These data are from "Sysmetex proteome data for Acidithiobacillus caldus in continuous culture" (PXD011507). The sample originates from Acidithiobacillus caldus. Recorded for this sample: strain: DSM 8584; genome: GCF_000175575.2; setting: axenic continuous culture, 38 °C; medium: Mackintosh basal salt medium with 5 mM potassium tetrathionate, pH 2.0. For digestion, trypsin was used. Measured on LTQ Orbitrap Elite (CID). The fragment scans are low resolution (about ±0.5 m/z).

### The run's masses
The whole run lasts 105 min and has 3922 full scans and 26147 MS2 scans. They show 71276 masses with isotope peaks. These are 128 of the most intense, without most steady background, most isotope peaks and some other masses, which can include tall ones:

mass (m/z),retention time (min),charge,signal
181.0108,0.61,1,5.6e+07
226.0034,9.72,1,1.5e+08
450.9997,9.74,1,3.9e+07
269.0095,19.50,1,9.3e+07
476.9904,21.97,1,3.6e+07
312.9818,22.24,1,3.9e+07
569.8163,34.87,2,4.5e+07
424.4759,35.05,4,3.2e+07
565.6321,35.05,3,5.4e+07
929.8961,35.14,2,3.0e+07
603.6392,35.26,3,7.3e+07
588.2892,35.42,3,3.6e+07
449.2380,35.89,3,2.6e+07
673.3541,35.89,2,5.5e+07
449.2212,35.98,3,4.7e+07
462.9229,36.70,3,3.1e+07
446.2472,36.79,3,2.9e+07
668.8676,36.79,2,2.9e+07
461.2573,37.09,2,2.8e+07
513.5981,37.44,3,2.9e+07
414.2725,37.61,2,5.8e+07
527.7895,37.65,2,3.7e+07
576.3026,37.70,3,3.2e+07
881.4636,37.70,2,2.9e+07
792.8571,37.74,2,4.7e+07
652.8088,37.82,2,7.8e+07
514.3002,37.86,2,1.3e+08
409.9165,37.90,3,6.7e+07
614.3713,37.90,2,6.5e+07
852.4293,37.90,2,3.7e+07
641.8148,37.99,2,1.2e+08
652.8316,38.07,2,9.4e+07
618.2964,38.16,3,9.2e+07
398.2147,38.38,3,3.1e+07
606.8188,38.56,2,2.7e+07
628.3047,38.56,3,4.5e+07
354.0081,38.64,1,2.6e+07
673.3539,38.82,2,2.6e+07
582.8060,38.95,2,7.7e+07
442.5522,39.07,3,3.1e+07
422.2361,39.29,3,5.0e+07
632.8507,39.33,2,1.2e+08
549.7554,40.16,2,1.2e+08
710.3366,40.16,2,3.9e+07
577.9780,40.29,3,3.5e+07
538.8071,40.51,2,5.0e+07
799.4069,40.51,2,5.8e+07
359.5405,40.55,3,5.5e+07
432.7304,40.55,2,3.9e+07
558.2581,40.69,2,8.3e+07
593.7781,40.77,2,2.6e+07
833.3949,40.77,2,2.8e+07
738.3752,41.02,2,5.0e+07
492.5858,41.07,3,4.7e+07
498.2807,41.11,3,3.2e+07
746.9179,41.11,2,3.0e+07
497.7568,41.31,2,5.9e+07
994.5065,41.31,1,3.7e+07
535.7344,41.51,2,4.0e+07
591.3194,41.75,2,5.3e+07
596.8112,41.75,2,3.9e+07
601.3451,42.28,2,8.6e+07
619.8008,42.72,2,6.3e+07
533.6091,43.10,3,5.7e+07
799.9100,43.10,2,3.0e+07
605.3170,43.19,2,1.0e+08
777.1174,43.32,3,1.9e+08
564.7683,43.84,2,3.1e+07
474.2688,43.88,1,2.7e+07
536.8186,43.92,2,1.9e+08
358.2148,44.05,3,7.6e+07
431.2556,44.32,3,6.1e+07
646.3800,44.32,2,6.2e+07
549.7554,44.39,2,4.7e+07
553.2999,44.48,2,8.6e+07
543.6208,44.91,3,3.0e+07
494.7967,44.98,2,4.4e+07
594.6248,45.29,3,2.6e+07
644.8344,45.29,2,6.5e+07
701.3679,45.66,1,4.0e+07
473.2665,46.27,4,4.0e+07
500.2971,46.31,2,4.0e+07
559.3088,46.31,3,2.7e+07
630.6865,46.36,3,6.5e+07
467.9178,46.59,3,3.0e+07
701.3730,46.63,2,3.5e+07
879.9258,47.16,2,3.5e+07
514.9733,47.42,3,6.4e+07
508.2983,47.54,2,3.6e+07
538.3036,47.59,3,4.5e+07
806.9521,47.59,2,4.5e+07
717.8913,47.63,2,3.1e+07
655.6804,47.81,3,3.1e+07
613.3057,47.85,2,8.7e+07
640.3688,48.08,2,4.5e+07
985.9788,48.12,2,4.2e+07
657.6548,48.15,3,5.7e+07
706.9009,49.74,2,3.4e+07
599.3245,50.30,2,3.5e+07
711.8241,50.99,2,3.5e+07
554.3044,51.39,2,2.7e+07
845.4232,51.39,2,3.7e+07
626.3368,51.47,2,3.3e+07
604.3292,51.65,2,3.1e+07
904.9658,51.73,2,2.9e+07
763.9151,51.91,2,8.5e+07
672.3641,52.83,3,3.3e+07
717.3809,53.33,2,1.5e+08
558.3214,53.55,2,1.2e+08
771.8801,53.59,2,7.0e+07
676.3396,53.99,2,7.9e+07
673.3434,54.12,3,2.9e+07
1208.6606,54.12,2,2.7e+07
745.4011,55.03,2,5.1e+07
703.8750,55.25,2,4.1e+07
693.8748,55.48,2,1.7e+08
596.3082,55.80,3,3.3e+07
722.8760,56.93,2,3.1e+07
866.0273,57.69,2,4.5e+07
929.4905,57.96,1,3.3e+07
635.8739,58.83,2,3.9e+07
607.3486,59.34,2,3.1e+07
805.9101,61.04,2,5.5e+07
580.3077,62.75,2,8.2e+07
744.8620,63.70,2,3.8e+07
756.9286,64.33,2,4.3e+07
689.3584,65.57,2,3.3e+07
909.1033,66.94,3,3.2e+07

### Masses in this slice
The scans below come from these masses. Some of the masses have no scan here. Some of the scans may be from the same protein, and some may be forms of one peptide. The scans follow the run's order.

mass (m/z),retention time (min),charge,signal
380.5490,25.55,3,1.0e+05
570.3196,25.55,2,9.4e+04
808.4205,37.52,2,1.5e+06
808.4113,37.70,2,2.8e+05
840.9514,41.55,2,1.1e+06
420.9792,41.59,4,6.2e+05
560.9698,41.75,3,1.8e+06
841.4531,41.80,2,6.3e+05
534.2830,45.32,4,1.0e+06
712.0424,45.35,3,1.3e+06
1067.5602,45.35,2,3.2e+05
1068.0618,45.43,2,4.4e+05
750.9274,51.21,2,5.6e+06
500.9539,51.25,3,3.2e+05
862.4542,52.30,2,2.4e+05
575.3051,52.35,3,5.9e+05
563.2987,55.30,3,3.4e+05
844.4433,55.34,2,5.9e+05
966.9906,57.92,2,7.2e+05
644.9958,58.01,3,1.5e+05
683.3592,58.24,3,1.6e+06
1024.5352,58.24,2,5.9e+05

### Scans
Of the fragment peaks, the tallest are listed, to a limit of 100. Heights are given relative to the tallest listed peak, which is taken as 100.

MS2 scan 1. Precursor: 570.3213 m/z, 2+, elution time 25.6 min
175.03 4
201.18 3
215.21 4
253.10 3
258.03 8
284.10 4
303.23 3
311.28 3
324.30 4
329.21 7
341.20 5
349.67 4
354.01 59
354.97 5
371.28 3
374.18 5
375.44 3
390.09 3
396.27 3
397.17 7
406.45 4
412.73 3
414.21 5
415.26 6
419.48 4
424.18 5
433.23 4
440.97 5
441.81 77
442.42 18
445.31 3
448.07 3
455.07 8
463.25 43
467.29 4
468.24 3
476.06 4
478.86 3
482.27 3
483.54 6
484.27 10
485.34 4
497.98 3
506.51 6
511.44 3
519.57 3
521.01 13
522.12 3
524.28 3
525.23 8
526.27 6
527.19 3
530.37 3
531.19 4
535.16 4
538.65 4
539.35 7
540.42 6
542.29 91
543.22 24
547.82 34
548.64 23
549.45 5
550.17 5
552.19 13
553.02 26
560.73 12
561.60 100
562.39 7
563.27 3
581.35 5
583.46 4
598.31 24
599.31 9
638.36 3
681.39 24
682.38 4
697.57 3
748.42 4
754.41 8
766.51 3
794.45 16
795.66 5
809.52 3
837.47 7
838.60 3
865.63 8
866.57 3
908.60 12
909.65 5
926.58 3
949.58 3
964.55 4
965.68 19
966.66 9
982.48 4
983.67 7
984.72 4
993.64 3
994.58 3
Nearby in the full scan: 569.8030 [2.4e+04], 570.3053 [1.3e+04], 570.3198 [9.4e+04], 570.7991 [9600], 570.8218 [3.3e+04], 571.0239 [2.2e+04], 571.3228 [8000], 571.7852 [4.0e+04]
Hits:
1) AGEALRPAAAGR [secure]
Source protein: 2-isopropylmalate synthase (leuA, A0A1E7YQW3)
Annotation:
175.03 y1
303.23 y3
374.18 y4
445.31 y5
542.29 y6
441.81 y9 2+
258.03 b3
329.21 b4
598.31 b6
766.51 b8
837.47 b9
908.60 b10
455.07 b10 2+
965.68 b11
525.23 y6-NH3
681.39 y7-NH3
794.45 y8-NH3
993.64 y10-H2O
424.18 b5-H2O
581.35 b6-NH3
748.42 b8-H2O
414.21 a5
561.60 precursor-H2O 2+
543.22 y6 isotope
599.31 b6 isotope
682.38 y7-NH3 isotope
838.60 b9 isotope
909.65 b10 isotope
966.66 b11 isotope

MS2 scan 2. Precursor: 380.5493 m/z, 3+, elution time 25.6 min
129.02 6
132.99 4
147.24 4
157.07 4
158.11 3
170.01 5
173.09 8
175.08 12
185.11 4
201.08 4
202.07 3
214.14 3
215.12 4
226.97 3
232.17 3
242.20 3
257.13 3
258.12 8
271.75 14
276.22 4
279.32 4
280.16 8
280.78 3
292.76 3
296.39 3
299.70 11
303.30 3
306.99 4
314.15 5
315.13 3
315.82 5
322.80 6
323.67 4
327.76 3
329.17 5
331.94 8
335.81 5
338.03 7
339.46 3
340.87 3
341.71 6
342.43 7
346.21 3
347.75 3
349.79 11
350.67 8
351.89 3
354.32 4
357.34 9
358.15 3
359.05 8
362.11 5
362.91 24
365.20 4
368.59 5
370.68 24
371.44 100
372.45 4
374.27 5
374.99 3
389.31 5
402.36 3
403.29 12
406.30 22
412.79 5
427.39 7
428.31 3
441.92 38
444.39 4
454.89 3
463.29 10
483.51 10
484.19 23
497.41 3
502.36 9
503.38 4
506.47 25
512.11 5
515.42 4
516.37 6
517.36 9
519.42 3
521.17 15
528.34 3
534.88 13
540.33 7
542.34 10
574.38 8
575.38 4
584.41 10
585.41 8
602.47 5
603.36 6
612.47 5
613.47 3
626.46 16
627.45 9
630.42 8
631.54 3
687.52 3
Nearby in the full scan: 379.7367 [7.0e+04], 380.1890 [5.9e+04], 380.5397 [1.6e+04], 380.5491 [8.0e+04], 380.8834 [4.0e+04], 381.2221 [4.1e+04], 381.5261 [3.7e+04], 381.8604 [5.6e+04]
The same neutral mass as scan 1, in a different charge state and at about the same time. Recurring here: scan 1's b3, b4, y1, y4, y6 and y9 2+.
Hits:
1) AGEALRPAAAGR [secure]
Source protein: 2-isopropylmalate synthase (leuA, A0A1E7YQW3)
Annotation:
175.08 y1
232.17 y2
374.27 y4
542.34 y6
271.75 y6 2+
349.79 y7 2+
406.30 y8 2+
441.92 y9 2+
506.47 y10 2+
534.88 y11 2+
129.02 b2
258.12 b3
329.17 b4
299.70 b6 2+
483.51 b11 2+

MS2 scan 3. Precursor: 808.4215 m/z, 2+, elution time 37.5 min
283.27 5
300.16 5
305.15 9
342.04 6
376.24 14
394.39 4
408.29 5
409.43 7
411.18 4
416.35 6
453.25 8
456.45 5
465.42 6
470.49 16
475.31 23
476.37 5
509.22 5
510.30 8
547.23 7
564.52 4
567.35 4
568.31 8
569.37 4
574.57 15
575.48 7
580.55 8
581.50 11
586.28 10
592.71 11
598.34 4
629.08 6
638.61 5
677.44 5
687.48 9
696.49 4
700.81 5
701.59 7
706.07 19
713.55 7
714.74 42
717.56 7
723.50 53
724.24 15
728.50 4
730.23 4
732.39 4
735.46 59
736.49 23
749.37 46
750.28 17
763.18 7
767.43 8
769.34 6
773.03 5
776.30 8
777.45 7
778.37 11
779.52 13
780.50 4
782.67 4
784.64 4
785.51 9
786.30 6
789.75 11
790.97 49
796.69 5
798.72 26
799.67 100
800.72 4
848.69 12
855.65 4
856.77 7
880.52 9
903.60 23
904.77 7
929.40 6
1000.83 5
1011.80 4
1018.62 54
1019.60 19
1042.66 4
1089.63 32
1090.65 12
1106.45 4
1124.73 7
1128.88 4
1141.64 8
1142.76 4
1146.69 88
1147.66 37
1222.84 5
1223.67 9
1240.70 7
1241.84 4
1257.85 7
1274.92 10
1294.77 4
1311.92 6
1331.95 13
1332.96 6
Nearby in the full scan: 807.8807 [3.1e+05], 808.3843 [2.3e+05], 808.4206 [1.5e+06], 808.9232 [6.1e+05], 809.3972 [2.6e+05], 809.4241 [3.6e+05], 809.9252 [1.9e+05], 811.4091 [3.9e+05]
Hits:
1) AVNGQGADTDIVVASAK [secure]
Source protein: 2-isopropylmalate synthase (leuA, A0A1E7YQW3)
Annotation:
305.15 y3
376.24 y4
475.31 y5
574.57 y6
687.48 y7
903.60 y9
1018.62 y10
1089.63 y11
1146.69 y12
1274.92 y13
1331.95 y14
723.50 y15 2+
470.49 b5
598.34 b7
713.55 b8
929.40 b10
1042.66 b11
1141.64 b12
1240.70 b13
1311.92 b14
785.51 y8-NH3
453.25 b5-NH3
509.22 b6-H2O
510.30 b6-NH3
581.50 b7-NH3
696.49 b8-NH3
1124.73 b12-NH3
1223.67 b13-NH3
1294.77 b14-NH3
799.67 precursor-H2O 2+
476.37 y5 isotope
575.48 y6 isotope
904.77 y9 isotope
1019.60 y10 isotope
1090.65 y11 isotope
1142.76 b12 isotope
1147.66 y12 isotope
1241.84 b13 isotope
1332.96 y14 isotope

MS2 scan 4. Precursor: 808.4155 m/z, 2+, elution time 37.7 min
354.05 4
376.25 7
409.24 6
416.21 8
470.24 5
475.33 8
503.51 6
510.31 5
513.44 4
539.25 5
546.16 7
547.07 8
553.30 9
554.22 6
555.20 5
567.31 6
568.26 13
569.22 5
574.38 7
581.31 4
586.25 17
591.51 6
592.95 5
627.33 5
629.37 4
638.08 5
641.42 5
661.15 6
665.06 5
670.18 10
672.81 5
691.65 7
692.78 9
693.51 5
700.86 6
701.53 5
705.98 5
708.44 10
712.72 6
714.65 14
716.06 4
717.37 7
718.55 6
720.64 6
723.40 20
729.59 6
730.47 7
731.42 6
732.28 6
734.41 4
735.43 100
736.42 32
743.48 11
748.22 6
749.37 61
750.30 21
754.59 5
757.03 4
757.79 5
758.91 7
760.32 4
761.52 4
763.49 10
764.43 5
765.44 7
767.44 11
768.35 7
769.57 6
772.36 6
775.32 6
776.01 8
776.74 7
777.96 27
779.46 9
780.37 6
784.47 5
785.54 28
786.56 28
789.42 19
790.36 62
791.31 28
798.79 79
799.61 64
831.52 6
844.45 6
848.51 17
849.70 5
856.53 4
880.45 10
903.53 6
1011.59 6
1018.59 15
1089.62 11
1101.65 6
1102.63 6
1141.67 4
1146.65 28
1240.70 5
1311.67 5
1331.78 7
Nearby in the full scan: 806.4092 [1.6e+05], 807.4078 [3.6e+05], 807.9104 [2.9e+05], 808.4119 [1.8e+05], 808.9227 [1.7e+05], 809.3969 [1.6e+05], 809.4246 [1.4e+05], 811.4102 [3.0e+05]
The same precursor as scan 3 and at about the same time. Recurring here: that scan's y5, y6, y9, y10, y11, y12, y14 and y15 2+.
Hits:
1) AVNGQGADTDIVVASAK [probable]
Source protein: 2-isopropylmalate synthase (leuA, A0A1E7YQW3)
Annotation:
376.25 y4
475.33 y5
574.38 y6
903.53 y9
1018.59 y10
1089.62 y11
1146.65 y12
1331.78 y14
723.40 y15 2+
470.24 b5
1141.67 b12
1240.70 b13
1311.67 b14
784.47 y8-H2O
785.54 y8-NH3
714.65 y15-H2O 2+
510.31 b6-NH3
581.31 b7-NH3

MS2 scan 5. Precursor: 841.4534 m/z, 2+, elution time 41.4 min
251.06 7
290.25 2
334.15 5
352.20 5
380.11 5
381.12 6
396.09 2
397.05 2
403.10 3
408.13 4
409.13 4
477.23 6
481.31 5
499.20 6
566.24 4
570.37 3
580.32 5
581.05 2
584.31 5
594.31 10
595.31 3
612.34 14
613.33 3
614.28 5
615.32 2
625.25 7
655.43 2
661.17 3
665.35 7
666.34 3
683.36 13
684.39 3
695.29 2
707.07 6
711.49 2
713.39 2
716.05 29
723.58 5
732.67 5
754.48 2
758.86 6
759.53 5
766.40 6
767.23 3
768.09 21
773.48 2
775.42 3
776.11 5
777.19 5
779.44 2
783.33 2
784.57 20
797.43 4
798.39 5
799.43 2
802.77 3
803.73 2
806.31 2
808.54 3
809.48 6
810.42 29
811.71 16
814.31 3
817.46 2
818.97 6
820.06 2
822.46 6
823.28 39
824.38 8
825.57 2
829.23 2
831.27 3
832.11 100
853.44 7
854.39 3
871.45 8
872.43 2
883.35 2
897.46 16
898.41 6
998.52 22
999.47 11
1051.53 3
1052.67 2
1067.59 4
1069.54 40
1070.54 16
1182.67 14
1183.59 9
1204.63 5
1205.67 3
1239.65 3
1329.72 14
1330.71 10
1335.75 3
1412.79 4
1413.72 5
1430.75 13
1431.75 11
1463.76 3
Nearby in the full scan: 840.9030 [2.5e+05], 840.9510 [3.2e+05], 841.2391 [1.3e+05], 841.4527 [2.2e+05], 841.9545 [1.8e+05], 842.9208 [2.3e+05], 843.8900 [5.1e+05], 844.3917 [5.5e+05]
Hits:
1) IHTFIATSPVHMQAK as its M+1 isotope [secure]
Source protein: 2-isopropylmalate synthase (leuA, A0A1E7YQW3)
Annotation:
477.23 y4
614.28 y5
713.39 y6
810.42 y7
897.46 y8
998.52 y9
1069.54 y10
1182.67 y11
1329.72 y12
1430.75 y13
716.05 y13 2+
251.06 b2
352.20 b3
499.20 b4
612.34 b5
683.36 b6
871.45 b8
1067.59 b10
1204.63 b11
1335.75 b12
1463.76 b13
768.09 b14 2+
1051.53 y10-H2O
1412.79 y13-H2O
1413.72 y13-NH3
334.15 b3-H2O
481.31 b4-H2O
594.31 b5-H2O
766.40 b7-H2O
853.44 b8-H2O
584.31 a5
655.43 a6
784.57 y14 2+ or b7
832.11 precursor-H2O 2+
595.31 b5-H2O isotope
613.33 b5 isotope
615.32 y5 isotope
684.39 b6 isotope
767.23 b7-H2O isotope
854.39 b8-H2O isotope
872.43 b8 isotope
898.41 y8 isotope
999.47 y9 isotope
1052.67 y10-H2O isotope
1070.54 y10 isotope
1183.59 y11 isotope
1205.67 b11 isotope
1330.71 y12 isotope
1431.75 y13 isotope

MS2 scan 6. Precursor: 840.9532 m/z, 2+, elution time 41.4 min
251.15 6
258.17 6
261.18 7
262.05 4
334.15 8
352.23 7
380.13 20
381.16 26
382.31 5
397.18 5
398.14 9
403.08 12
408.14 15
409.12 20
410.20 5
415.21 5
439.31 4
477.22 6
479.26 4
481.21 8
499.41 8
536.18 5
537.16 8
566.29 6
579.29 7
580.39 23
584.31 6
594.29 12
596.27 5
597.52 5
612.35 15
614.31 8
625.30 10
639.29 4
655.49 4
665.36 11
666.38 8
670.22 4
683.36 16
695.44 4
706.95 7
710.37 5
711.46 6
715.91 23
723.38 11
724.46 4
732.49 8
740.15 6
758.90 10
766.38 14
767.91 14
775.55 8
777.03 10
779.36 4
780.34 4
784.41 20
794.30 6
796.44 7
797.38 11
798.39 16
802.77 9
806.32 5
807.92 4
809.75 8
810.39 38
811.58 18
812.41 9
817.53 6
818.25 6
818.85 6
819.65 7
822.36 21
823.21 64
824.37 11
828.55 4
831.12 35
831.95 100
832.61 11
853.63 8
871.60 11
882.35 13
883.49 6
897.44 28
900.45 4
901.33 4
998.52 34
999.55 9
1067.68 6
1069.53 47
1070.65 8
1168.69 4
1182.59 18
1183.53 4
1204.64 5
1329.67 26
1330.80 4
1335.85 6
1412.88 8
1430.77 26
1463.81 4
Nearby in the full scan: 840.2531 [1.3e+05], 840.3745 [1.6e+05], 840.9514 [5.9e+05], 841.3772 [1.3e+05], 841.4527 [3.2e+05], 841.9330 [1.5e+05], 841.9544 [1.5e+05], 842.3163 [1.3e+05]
Hits:
1) IHTFIATSPVHMQAK [secure]
Source protein: 2-isopropylmalate synthase (leuA, A0A1E7YQW3)
Annotation:
477.22 y4
614.31 y5
810.39 y7
897.44 y8
998.52 y9
1069.53 y10
1182.59 y11
1329.67 y12
1430.77 y13
715.91 y13 2+
251.15 b2
352.23 b3
612.35 b5
683.36 b6
784.41 b7
1067.68 b10
1204.64 b11
1463.81 b13
732.49 b13 2+
767.91 b14 2+
596.27 y5-H2O
695.44 y6-H2O
334.15 b3-H2O
481.21 b4-H2O
594.29 b5-H2O
665.36 b6-H2O
766.38 b7-H2O
584.31 a5
831.95 precursor-H2O 2+
811.58 y7 isotope
999.55 y9 isotope
1070.65 y10 isotope
1183.53 y11 isotope
1330.80 y12 isotope

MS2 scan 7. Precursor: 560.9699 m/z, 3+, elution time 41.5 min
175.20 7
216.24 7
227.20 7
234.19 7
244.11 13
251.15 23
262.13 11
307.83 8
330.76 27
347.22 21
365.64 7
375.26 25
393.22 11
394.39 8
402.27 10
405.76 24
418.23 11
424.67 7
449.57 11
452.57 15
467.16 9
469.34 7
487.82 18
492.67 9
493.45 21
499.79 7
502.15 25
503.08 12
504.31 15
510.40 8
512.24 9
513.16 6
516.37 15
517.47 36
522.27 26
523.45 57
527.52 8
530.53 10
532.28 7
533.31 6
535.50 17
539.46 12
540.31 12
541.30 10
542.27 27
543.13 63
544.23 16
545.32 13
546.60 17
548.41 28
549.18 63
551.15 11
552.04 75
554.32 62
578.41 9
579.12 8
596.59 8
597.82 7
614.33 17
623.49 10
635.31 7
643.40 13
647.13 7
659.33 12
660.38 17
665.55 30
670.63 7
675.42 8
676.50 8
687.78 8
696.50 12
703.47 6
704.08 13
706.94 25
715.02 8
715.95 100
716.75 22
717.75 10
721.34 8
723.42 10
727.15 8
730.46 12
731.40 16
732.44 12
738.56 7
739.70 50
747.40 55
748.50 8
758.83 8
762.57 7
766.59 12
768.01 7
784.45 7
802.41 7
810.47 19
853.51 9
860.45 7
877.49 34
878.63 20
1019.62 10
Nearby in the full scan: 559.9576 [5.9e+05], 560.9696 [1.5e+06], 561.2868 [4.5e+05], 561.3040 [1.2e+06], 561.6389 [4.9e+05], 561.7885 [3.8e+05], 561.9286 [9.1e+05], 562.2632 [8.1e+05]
Same neutral mass as scan 6, at another charge and at about the same time. Shared peaks include scan 6's b2, b14 2+, y5, y7 and y13 2+.
Hits:
1) IHTFIATSPVHMQAK [secure]
Source protein: 2-isopropylmalate synthase (leuA, A0A1E7YQW3)
Annotation:
614.33 y5
307.83 y5 2+
810.47 y7
405.76 y7 2+
449.57 y8 2+
499.79 y9 2+
535.50 y10 2+
665.55 y12 2+
715.95 y13 2+
523.45 y14 3+
251.15 b2
768.01 b14 2+

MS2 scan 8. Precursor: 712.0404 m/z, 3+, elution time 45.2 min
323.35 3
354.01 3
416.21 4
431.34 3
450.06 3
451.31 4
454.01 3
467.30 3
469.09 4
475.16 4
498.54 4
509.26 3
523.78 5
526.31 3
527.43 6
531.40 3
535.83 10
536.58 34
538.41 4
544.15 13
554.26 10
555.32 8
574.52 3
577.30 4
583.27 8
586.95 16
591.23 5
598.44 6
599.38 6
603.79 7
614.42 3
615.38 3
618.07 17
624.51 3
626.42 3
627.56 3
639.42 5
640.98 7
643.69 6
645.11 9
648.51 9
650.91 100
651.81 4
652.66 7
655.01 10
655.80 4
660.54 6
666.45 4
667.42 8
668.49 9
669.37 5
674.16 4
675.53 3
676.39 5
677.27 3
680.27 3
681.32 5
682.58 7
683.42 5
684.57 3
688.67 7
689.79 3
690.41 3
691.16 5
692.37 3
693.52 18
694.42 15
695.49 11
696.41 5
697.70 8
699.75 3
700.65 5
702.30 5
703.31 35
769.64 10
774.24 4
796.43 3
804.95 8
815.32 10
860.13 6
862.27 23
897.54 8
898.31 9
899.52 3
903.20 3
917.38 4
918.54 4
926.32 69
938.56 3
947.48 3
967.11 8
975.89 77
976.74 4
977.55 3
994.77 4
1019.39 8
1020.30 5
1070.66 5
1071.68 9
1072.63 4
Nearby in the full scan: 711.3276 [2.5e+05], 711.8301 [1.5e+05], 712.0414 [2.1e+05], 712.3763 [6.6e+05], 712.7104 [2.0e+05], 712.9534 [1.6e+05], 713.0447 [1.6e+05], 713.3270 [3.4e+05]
Hits:
1) AIVGANAFAHESGIHQDGVLK [secure]
Source protein: 2-isopropylmalate synthase (leuA, A0A1E7YQW3)
Annotation:
416.21 y4
531.40 y5
769.64 y14 2+
862.27 y16 2+
926.32 y18 2+
975.89 y19 2+
650.91 y19 3+
526.31 b6
815.32 b9

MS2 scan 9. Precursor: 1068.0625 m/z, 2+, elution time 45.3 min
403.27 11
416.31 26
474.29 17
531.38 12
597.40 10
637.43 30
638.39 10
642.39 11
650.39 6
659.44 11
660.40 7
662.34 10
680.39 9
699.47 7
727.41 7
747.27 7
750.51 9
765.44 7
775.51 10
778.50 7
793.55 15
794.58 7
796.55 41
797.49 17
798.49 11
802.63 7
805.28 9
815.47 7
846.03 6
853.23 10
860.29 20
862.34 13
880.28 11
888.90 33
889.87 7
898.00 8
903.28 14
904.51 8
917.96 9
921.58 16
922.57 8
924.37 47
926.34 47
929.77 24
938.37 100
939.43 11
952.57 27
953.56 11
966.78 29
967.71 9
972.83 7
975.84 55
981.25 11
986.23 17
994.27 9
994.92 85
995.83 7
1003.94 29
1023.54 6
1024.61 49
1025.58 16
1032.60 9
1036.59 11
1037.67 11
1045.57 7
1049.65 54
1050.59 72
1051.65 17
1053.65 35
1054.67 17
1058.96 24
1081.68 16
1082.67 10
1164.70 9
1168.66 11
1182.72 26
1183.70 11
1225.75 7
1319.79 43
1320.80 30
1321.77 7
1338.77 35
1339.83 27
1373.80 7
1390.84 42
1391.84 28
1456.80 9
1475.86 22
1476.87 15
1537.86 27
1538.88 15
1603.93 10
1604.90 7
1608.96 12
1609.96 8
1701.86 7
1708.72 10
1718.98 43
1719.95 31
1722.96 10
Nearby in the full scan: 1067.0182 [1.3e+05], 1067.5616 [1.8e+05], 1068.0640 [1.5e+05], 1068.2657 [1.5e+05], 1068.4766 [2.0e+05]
Hits:
1) AIVGANAFAHESGIHQDGVLK as its M+1 isotope [probable]
Source protein: 2-isopropylmalate synthase (leuA, A0A1E7YQW3)
Annotation:
416.31 y4
531.38 y5
659.44 y6
796.55 y7
1053.65 y10
1182.72 y11
1319.79 y12
1390.84 y13
1537.86 y14
1608.96 y15
805.28 y15 2+
1722.96 y16
926.34 y18 2+
975.84 y19 2+
597.40 b7
815.47 b9
952.57 b10
1081.68 b11
1168.66 b12
1225.75 b13
1338.77 b14
1475.86 b15
1603.93 b16
802.63 b16 2+
1718.98 b17
778.50 y7-H2O
1164.70 y11-H2O
1373.80 y13-NH3
727.41 b8-NH3
1701.86 b17-NH3
966.78 y9 or y19-H2O 2+
953.56 b10 isotope
1054.67 y10 isotope
1082.67 b11 isotope
1183.70 y11 isotope
1339.83 b14 isotope
1391.84 y13 isotope
1476.87 b15 isotope
1538.88 y14 isotope
1604.90 b16 isotope
1609.96 y15 isotope
1719.95 b17 isotope

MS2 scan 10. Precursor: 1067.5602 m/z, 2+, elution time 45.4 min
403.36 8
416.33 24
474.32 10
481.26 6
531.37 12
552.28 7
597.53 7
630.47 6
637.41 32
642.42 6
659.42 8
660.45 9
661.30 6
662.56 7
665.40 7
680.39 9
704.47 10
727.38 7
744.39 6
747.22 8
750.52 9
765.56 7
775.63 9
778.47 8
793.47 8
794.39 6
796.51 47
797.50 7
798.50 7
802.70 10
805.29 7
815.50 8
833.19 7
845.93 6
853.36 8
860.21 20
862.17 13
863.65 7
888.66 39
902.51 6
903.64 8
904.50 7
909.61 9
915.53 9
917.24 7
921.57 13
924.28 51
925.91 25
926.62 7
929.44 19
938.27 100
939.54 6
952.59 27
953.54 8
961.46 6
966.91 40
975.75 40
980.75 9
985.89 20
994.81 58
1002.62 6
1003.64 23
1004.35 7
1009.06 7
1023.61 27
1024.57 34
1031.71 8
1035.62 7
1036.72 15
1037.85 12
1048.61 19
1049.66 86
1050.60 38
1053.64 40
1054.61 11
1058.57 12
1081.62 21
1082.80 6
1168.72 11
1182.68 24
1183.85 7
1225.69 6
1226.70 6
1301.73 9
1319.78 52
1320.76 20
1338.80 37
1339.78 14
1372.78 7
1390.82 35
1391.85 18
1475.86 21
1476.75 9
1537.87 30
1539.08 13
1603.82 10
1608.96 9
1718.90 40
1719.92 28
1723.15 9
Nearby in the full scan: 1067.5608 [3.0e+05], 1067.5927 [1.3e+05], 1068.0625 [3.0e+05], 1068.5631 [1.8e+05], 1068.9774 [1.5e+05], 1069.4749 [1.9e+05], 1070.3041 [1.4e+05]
Same neutral mass as scan 8, at another charge and at about the same time. Recurring here: that scan's b9, y4, y5, y16 2+ and y19 2+.
Hits:
1) AIVGANAFAHESGIHQDGVLK [secure]
Source protein: 2-isopropylmalate synthase (leuA, A0A1E7YQW3)
Annotation:
416.33 y4
531.37 y5
659.42 y6
796.51 y7
909.61 y8
1053.64 y10
1182.68 y11
1319.78 y12
660.45 y12 2+
1390.82 y13
1537.87 y14
1608.96 y15
862.17 y16 2+
975.75 y19 2+
597.53 b7
744.39 b8
815.50 b9
952.59 b10
1081.62 b11
1168.72 b12
1225.69 b13
1338.80 b14
1475.86 b15
1603.82 b16
802.70 b16 2+
1718.90 b17
860.21 b17 2+
938.27 b19 2+
994.81 b20 2+
642.42 y6-NH3
778.47 y7-H2O
1035.62 y10-H2O
1036.72 y10-NH3
1301.73 y12-H2O
1372.78 y13-H2O
727.38 b8-NH3
888.66 b18 2+ or y17-H2O 2+
1058.57 precursor-H2O 2+
953.54 b10 isotope
1037.85 y10-NH3 isotope
1054.61 y10 isotope
1082.80 b11 isotope
1183.85 y11 isotope
1226.70 b13 isotope
1339.78 b14 isotope
1391.85 y13 isotope
1476.75 b15 isotope
1719.92 b17 isotope

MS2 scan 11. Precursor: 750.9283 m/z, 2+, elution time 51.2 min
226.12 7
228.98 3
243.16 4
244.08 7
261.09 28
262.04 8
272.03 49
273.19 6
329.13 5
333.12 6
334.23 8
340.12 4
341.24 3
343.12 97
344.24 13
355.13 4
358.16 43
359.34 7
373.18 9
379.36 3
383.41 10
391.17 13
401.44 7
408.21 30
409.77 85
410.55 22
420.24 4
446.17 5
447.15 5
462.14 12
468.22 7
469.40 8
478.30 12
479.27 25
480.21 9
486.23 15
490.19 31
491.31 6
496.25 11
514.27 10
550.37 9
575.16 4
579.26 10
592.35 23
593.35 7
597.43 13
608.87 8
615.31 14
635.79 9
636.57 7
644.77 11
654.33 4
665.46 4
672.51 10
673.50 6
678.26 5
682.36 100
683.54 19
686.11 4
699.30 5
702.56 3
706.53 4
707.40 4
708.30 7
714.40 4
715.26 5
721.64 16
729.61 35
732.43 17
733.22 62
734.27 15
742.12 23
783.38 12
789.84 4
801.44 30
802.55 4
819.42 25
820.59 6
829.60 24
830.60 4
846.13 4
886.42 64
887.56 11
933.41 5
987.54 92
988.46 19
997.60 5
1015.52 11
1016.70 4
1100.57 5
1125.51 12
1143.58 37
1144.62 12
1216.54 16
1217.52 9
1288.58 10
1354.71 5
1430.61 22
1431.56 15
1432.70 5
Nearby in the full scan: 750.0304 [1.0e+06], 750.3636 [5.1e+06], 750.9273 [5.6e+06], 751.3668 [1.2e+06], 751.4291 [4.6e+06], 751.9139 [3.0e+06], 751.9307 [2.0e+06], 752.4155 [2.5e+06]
Hits:
1) LVSTITGFPVQPNK [secure]
Source protein: 2-isopropylmalate synthase (leuA, A0A1E7YQW3)
Annotation:
261.09 y2
358.16 y3
486.23 y4
682.36 y6
886.42 y8
987.54 y9
1100.57 y10
1288.58 y12
644.77 y12 2+
514.27 b5
615.31 b6
819.42 b8
1015.52 b10
1143.58 b11
1354.71 b13
243.16 y2-H2O
244.08 y2-NH3
340.12 y3-H2O
468.22 y4-H2O
496.25 b5-H2O
597.43 b6-H2O
654.33 b7-H2O
801.44 b8-H2O
997.60 b10-H2O
1125.51 b11-H2O
272.03 a3
373.18 a4
742.12 precursor-H2O 2+
359.34 y3 isotope
683.54 y6 isotope
802.55 b8-H2O isotope
820.59 b8 isotope
887.56 y8 isotope
988.46 y9 isotope
1016.70 b10 isotope
1144.62 b11 isotope

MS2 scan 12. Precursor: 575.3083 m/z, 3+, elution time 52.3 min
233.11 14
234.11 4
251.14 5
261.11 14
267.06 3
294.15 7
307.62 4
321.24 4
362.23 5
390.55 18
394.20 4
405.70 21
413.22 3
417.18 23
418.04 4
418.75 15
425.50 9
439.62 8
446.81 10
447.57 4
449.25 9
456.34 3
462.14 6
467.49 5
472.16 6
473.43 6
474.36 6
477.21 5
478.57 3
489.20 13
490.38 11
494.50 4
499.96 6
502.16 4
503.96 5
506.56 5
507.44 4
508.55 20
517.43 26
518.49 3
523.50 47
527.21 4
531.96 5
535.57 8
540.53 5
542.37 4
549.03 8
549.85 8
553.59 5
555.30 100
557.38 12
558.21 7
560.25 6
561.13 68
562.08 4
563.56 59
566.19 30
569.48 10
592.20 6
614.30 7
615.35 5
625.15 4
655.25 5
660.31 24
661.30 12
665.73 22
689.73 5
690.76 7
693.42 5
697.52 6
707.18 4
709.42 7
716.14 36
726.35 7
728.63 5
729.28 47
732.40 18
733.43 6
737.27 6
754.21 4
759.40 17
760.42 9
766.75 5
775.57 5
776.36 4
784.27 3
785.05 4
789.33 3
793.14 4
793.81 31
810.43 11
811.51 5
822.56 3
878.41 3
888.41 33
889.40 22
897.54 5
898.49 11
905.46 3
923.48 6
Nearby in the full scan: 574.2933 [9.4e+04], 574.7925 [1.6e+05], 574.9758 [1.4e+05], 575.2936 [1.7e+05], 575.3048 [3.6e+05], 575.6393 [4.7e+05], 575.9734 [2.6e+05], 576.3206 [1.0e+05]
Compared with scan 6, this peptide measures about 43.01 Da heavier. The peaks in common include scan 6's y4, y5, y7, y8 and y13 2+. Moved by the same mass: scan 6's b2 to 294.15, b6 to 726.35.
Hits:
1) [Carbamyl]-IHTFIATSPVHMQAK [uncertain]
Source protein: 2-isopropylmalate synthase (leuA, A0A1E7YQW3), if the peptide is right
Annotation:
477.21 y4
614.30 y5
810.43 y7
897.54 y8
449.25 y8 2+
535.57 y10 2+
665.73 y12 2+
716.14 y13 2+
523.50 y14 3+
294.15 b2
542.37 b4
726.35 b6
569.48 precursor-H2O 3+
811.51 y7 isotope

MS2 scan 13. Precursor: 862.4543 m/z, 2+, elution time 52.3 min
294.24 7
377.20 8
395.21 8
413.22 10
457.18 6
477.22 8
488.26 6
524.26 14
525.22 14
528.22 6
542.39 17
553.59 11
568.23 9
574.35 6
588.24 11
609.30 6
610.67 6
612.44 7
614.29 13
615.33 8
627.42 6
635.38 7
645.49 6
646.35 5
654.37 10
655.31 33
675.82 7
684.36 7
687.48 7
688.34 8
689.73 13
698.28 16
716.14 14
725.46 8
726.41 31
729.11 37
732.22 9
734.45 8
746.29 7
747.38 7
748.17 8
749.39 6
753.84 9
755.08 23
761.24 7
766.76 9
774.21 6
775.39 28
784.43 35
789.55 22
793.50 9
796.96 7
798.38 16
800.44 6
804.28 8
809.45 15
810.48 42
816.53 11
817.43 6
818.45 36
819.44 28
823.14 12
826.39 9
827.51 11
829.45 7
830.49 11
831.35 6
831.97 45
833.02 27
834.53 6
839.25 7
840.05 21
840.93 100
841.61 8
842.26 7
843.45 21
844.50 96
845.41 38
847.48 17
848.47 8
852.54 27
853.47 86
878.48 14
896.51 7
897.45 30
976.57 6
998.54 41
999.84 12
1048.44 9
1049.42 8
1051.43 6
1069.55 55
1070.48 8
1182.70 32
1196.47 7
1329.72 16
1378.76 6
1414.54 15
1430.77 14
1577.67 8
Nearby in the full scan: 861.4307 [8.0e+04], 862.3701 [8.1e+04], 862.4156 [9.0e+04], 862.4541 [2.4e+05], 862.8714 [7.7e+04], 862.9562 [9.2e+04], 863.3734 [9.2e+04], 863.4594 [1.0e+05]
Against scan 6, the neutral mass is about 43.00 Da heavier. Recurring here: that scan's y7, y8, y9, y10, y11, y12, y13 and y13 2+. Moved by the same mass: that scan's b2 to 294.24, b3 to 395.21, b5 to 655.31, b6 to 726.41, b7 to 827.51.
Hits:
1) [Carbamyl]-IHTFIATSPVHMQAK [favoured]
Source protein: 2-isopropylmalate synthase (leuA, A0A1E7YQW3), if the peptide is right
Annotation:
477.22 y4
614.29 y5
810.48 y7
897.45 y8
998.54 y9
1069.55 y10
1182.70 y11
1329.72 y12
1430.77 y13
716.14 y13 2+
784.43 y14 2+
294.24 b2
395.21 b3
542.39 b4
655.31 b5
726.41 b6
827.51 b7
1378.76 b12
1577.67 b14
789.55 b14 2+
377.20 b3-H2O
524.26 b4-H2O
809.45 b7-H2O
896.51 b8-H2O
627.42 a5
853.47 precursor-H2O 2+
1070.48 y10 isotope

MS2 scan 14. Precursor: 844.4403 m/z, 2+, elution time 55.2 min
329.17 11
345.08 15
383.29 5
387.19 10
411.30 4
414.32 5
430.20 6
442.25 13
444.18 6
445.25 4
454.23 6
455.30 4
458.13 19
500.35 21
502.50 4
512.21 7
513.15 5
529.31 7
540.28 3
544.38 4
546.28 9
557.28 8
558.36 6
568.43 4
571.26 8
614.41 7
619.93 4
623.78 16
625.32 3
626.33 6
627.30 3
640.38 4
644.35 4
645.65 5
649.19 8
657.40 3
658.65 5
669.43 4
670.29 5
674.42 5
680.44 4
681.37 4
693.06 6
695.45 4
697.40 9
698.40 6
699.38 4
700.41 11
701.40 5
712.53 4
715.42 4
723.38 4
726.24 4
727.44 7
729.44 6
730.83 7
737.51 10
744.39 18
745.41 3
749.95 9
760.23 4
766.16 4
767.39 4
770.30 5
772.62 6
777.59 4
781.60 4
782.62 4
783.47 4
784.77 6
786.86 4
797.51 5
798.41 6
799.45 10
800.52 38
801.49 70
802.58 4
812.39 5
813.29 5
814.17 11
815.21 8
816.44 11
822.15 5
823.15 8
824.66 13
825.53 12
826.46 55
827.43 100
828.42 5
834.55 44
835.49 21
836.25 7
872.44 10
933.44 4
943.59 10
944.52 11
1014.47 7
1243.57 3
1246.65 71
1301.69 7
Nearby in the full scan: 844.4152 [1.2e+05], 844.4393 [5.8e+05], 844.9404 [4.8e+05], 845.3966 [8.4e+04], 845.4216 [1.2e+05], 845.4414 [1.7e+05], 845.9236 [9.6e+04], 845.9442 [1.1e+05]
Hits:
1) TINIPDTVGYNLPDR [secure]
Source protein: 2-isopropylmalate synthase (leuA, A0A1E7YQW3)
Annotation:
387.19 y3
500.35 y4
614.41 y5
834.55 y7
933.44 y8
1246.65 y11
623.78 y11 2+
329.17 b3
442.25 b4
1301.69 b12
816.44 y7-H2O
414.32 a4
626.33 a6
727.44 a7
826.46 a8
737.51 y13 2+ or b7-H2O

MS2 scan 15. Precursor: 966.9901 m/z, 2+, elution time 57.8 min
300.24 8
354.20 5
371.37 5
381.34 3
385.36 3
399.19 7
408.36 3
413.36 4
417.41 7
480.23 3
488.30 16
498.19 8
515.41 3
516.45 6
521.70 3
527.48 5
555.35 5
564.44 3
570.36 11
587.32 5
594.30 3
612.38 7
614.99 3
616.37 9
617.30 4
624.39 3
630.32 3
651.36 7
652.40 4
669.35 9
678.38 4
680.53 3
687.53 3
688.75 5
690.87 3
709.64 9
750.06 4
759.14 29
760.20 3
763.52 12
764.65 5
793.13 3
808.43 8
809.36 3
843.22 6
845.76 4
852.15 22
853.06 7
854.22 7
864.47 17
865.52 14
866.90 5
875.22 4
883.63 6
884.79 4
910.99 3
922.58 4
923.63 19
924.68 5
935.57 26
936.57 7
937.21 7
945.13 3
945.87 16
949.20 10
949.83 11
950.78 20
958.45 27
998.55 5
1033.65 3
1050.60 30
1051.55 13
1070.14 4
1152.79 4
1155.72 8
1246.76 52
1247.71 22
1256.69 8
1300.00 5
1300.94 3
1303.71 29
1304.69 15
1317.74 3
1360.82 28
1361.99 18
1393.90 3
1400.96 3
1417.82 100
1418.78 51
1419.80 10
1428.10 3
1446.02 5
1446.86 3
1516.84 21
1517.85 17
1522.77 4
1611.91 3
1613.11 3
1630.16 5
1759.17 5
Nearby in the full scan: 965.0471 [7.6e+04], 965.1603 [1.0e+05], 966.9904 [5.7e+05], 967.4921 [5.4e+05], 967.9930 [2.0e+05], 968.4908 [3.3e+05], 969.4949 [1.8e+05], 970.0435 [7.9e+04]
Hits:
1) TESVVGGGPVDATFQAIER [secure]
Source protein: 2-isopropylmalate synthase (leuA, A0A1E7YQW3)
Annotation:
616.37 y5
763.52 y6
864.47 y7
935.57 y8
1050.60 y9
1246.76 y11
1303.71 y12
1360.82 y13
1417.82 y14
709.64 y14 2+
759.14 y15 2+
852.15 y17 2+
516.45 b5
630.32 b7
687.53 b8
883.63 b10
998.55 b11
1317.74 b14
1033.65 y9-NH3
300.24 b3-H2O
498.19 b5-H2O
555.35 b6-H2O
612.38 b7-H2O
669.35 b8-H2O
1611.91 b17-H2O
488.30 y4 or a5
1516.84 y15 or b16
617.30 y5 isotope
764.65 y6 isotope
884.79 b10 isotope
936.57 y8 isotope
1247.71 y11 isotope
1304.69 y12 isotope
1361.99 y13 isotope
1418.78 y14 isotope
1613.11 b17-H2O isotope

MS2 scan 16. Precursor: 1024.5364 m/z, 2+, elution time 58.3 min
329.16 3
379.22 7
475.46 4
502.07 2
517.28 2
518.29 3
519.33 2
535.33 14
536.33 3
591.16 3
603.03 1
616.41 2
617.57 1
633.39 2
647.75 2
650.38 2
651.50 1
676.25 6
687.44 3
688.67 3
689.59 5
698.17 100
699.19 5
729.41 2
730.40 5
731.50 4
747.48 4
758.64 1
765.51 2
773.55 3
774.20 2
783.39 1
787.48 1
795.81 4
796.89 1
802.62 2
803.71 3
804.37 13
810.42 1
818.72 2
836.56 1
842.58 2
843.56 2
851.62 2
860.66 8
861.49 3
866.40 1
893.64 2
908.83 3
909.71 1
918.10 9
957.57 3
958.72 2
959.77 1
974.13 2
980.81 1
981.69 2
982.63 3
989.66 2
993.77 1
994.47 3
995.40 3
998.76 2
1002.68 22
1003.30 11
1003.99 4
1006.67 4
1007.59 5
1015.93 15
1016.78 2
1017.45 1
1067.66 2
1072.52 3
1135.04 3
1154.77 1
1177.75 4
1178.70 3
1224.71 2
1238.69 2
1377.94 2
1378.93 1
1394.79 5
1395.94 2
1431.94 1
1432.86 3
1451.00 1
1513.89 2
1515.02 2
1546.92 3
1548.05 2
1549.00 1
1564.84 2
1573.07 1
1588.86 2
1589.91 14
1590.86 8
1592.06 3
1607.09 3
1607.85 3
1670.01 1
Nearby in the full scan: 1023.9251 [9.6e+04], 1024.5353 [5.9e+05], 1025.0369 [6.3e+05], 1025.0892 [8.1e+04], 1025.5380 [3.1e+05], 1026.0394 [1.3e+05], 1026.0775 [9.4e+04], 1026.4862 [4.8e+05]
Compared with scan 14, the neutral mass is about 360.19 Da heavier. Recurring here: that scan's b3. Moved by the same mass, divided by the ion's charge: that scan's y3 to 747.48 (y6 here), y11 2+ to 804.37 (y14 2+ here).
Hits:
1) TINIPDTVGYNLPDRFGR [secure]
Source protein: 2-isopropylmalate synthase (leuA, A0A1E7YQW3)
Annotation:
379.22 y3
535.33 y4
747.48 y6
1394.79 y12
698.17 y12 2+
804.37 y14 2+
329.16 b3
518.29 y4-NH3
730.40 y6-NH3
843.56 y7-NH3
957.57 y8-NH3
1589.91 y14-NH3
1015.93 precursor-H2O 2+
536.33 y4 isotope
958.72 y8-NH3 isotope
1395.94 y12 isotope
1590.86 y14-NH3 isotope

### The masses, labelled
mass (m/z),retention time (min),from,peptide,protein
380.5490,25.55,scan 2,AGEALRPAAAGR,leuA
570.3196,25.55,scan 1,AGEALRPAAAGR,leuA
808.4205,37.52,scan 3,AVNGQGADTDIVVASAK,leuA
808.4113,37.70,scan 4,AVNGQGADTDIVVASAK,leuA
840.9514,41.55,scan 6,IHTFIATSPVHMQAK,leuA
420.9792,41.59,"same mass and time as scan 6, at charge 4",IHTFIATSPVHMQAK,leuA
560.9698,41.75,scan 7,IHTFIATSPVHMQAK,leuA
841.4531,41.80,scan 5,IHTFIATSPVHMQAK as its M+1 isotope,leuA
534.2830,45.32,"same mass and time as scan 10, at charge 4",AIVGANAFAHESGIHQDGVLK,leuA
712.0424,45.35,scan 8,AIVGANAFAHESGIHQDGVLK,leuA
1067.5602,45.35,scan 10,AIVGANAFAHESGIHQDGVLK,leuA
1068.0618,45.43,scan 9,AIVGANAFAHESGIHQDGVLK as its M+1 isotope,leuA
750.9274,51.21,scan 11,LVSTITGFPVQPNK,leuA
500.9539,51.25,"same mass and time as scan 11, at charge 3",LVSTITGFPVQPNK,leuA
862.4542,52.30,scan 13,[Carbamyl]-IHTFIATSPVHMQAK (uncertain),"leuA, if the peptide is right"
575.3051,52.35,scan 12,[Carbamyl]-IHTFIATSPVHMQAK (uncertain),"leuA, if the peptide is right"
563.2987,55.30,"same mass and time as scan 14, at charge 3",TINIPDTVGYNLPDR,leuA
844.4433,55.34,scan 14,TINIPDTVGYNLPDR,leuA
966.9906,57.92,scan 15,TESVVGGGPVDATFQAIER,leuA
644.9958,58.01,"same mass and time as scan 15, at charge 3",TESVVGGGPVDATFQAIER,leuA
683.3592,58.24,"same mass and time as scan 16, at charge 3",TINIPDTVGYNLPDRFGR,leuA
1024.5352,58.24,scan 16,TINIPDTVGYNLPDRFGR,leuA

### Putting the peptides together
- Scans 1, 2, 3, 4, 5, 6, 7, 8, 9, 10, 11, 14, 15 and 16: 8 peptides of 2-isopropylmalate synthase (leuA, A0A1E7YQW3). These scans cover residues 86-112, 167-184, 274-308, 422-440 and 477-493 of its 513 residues. Scans 12 and 13 may belong here too.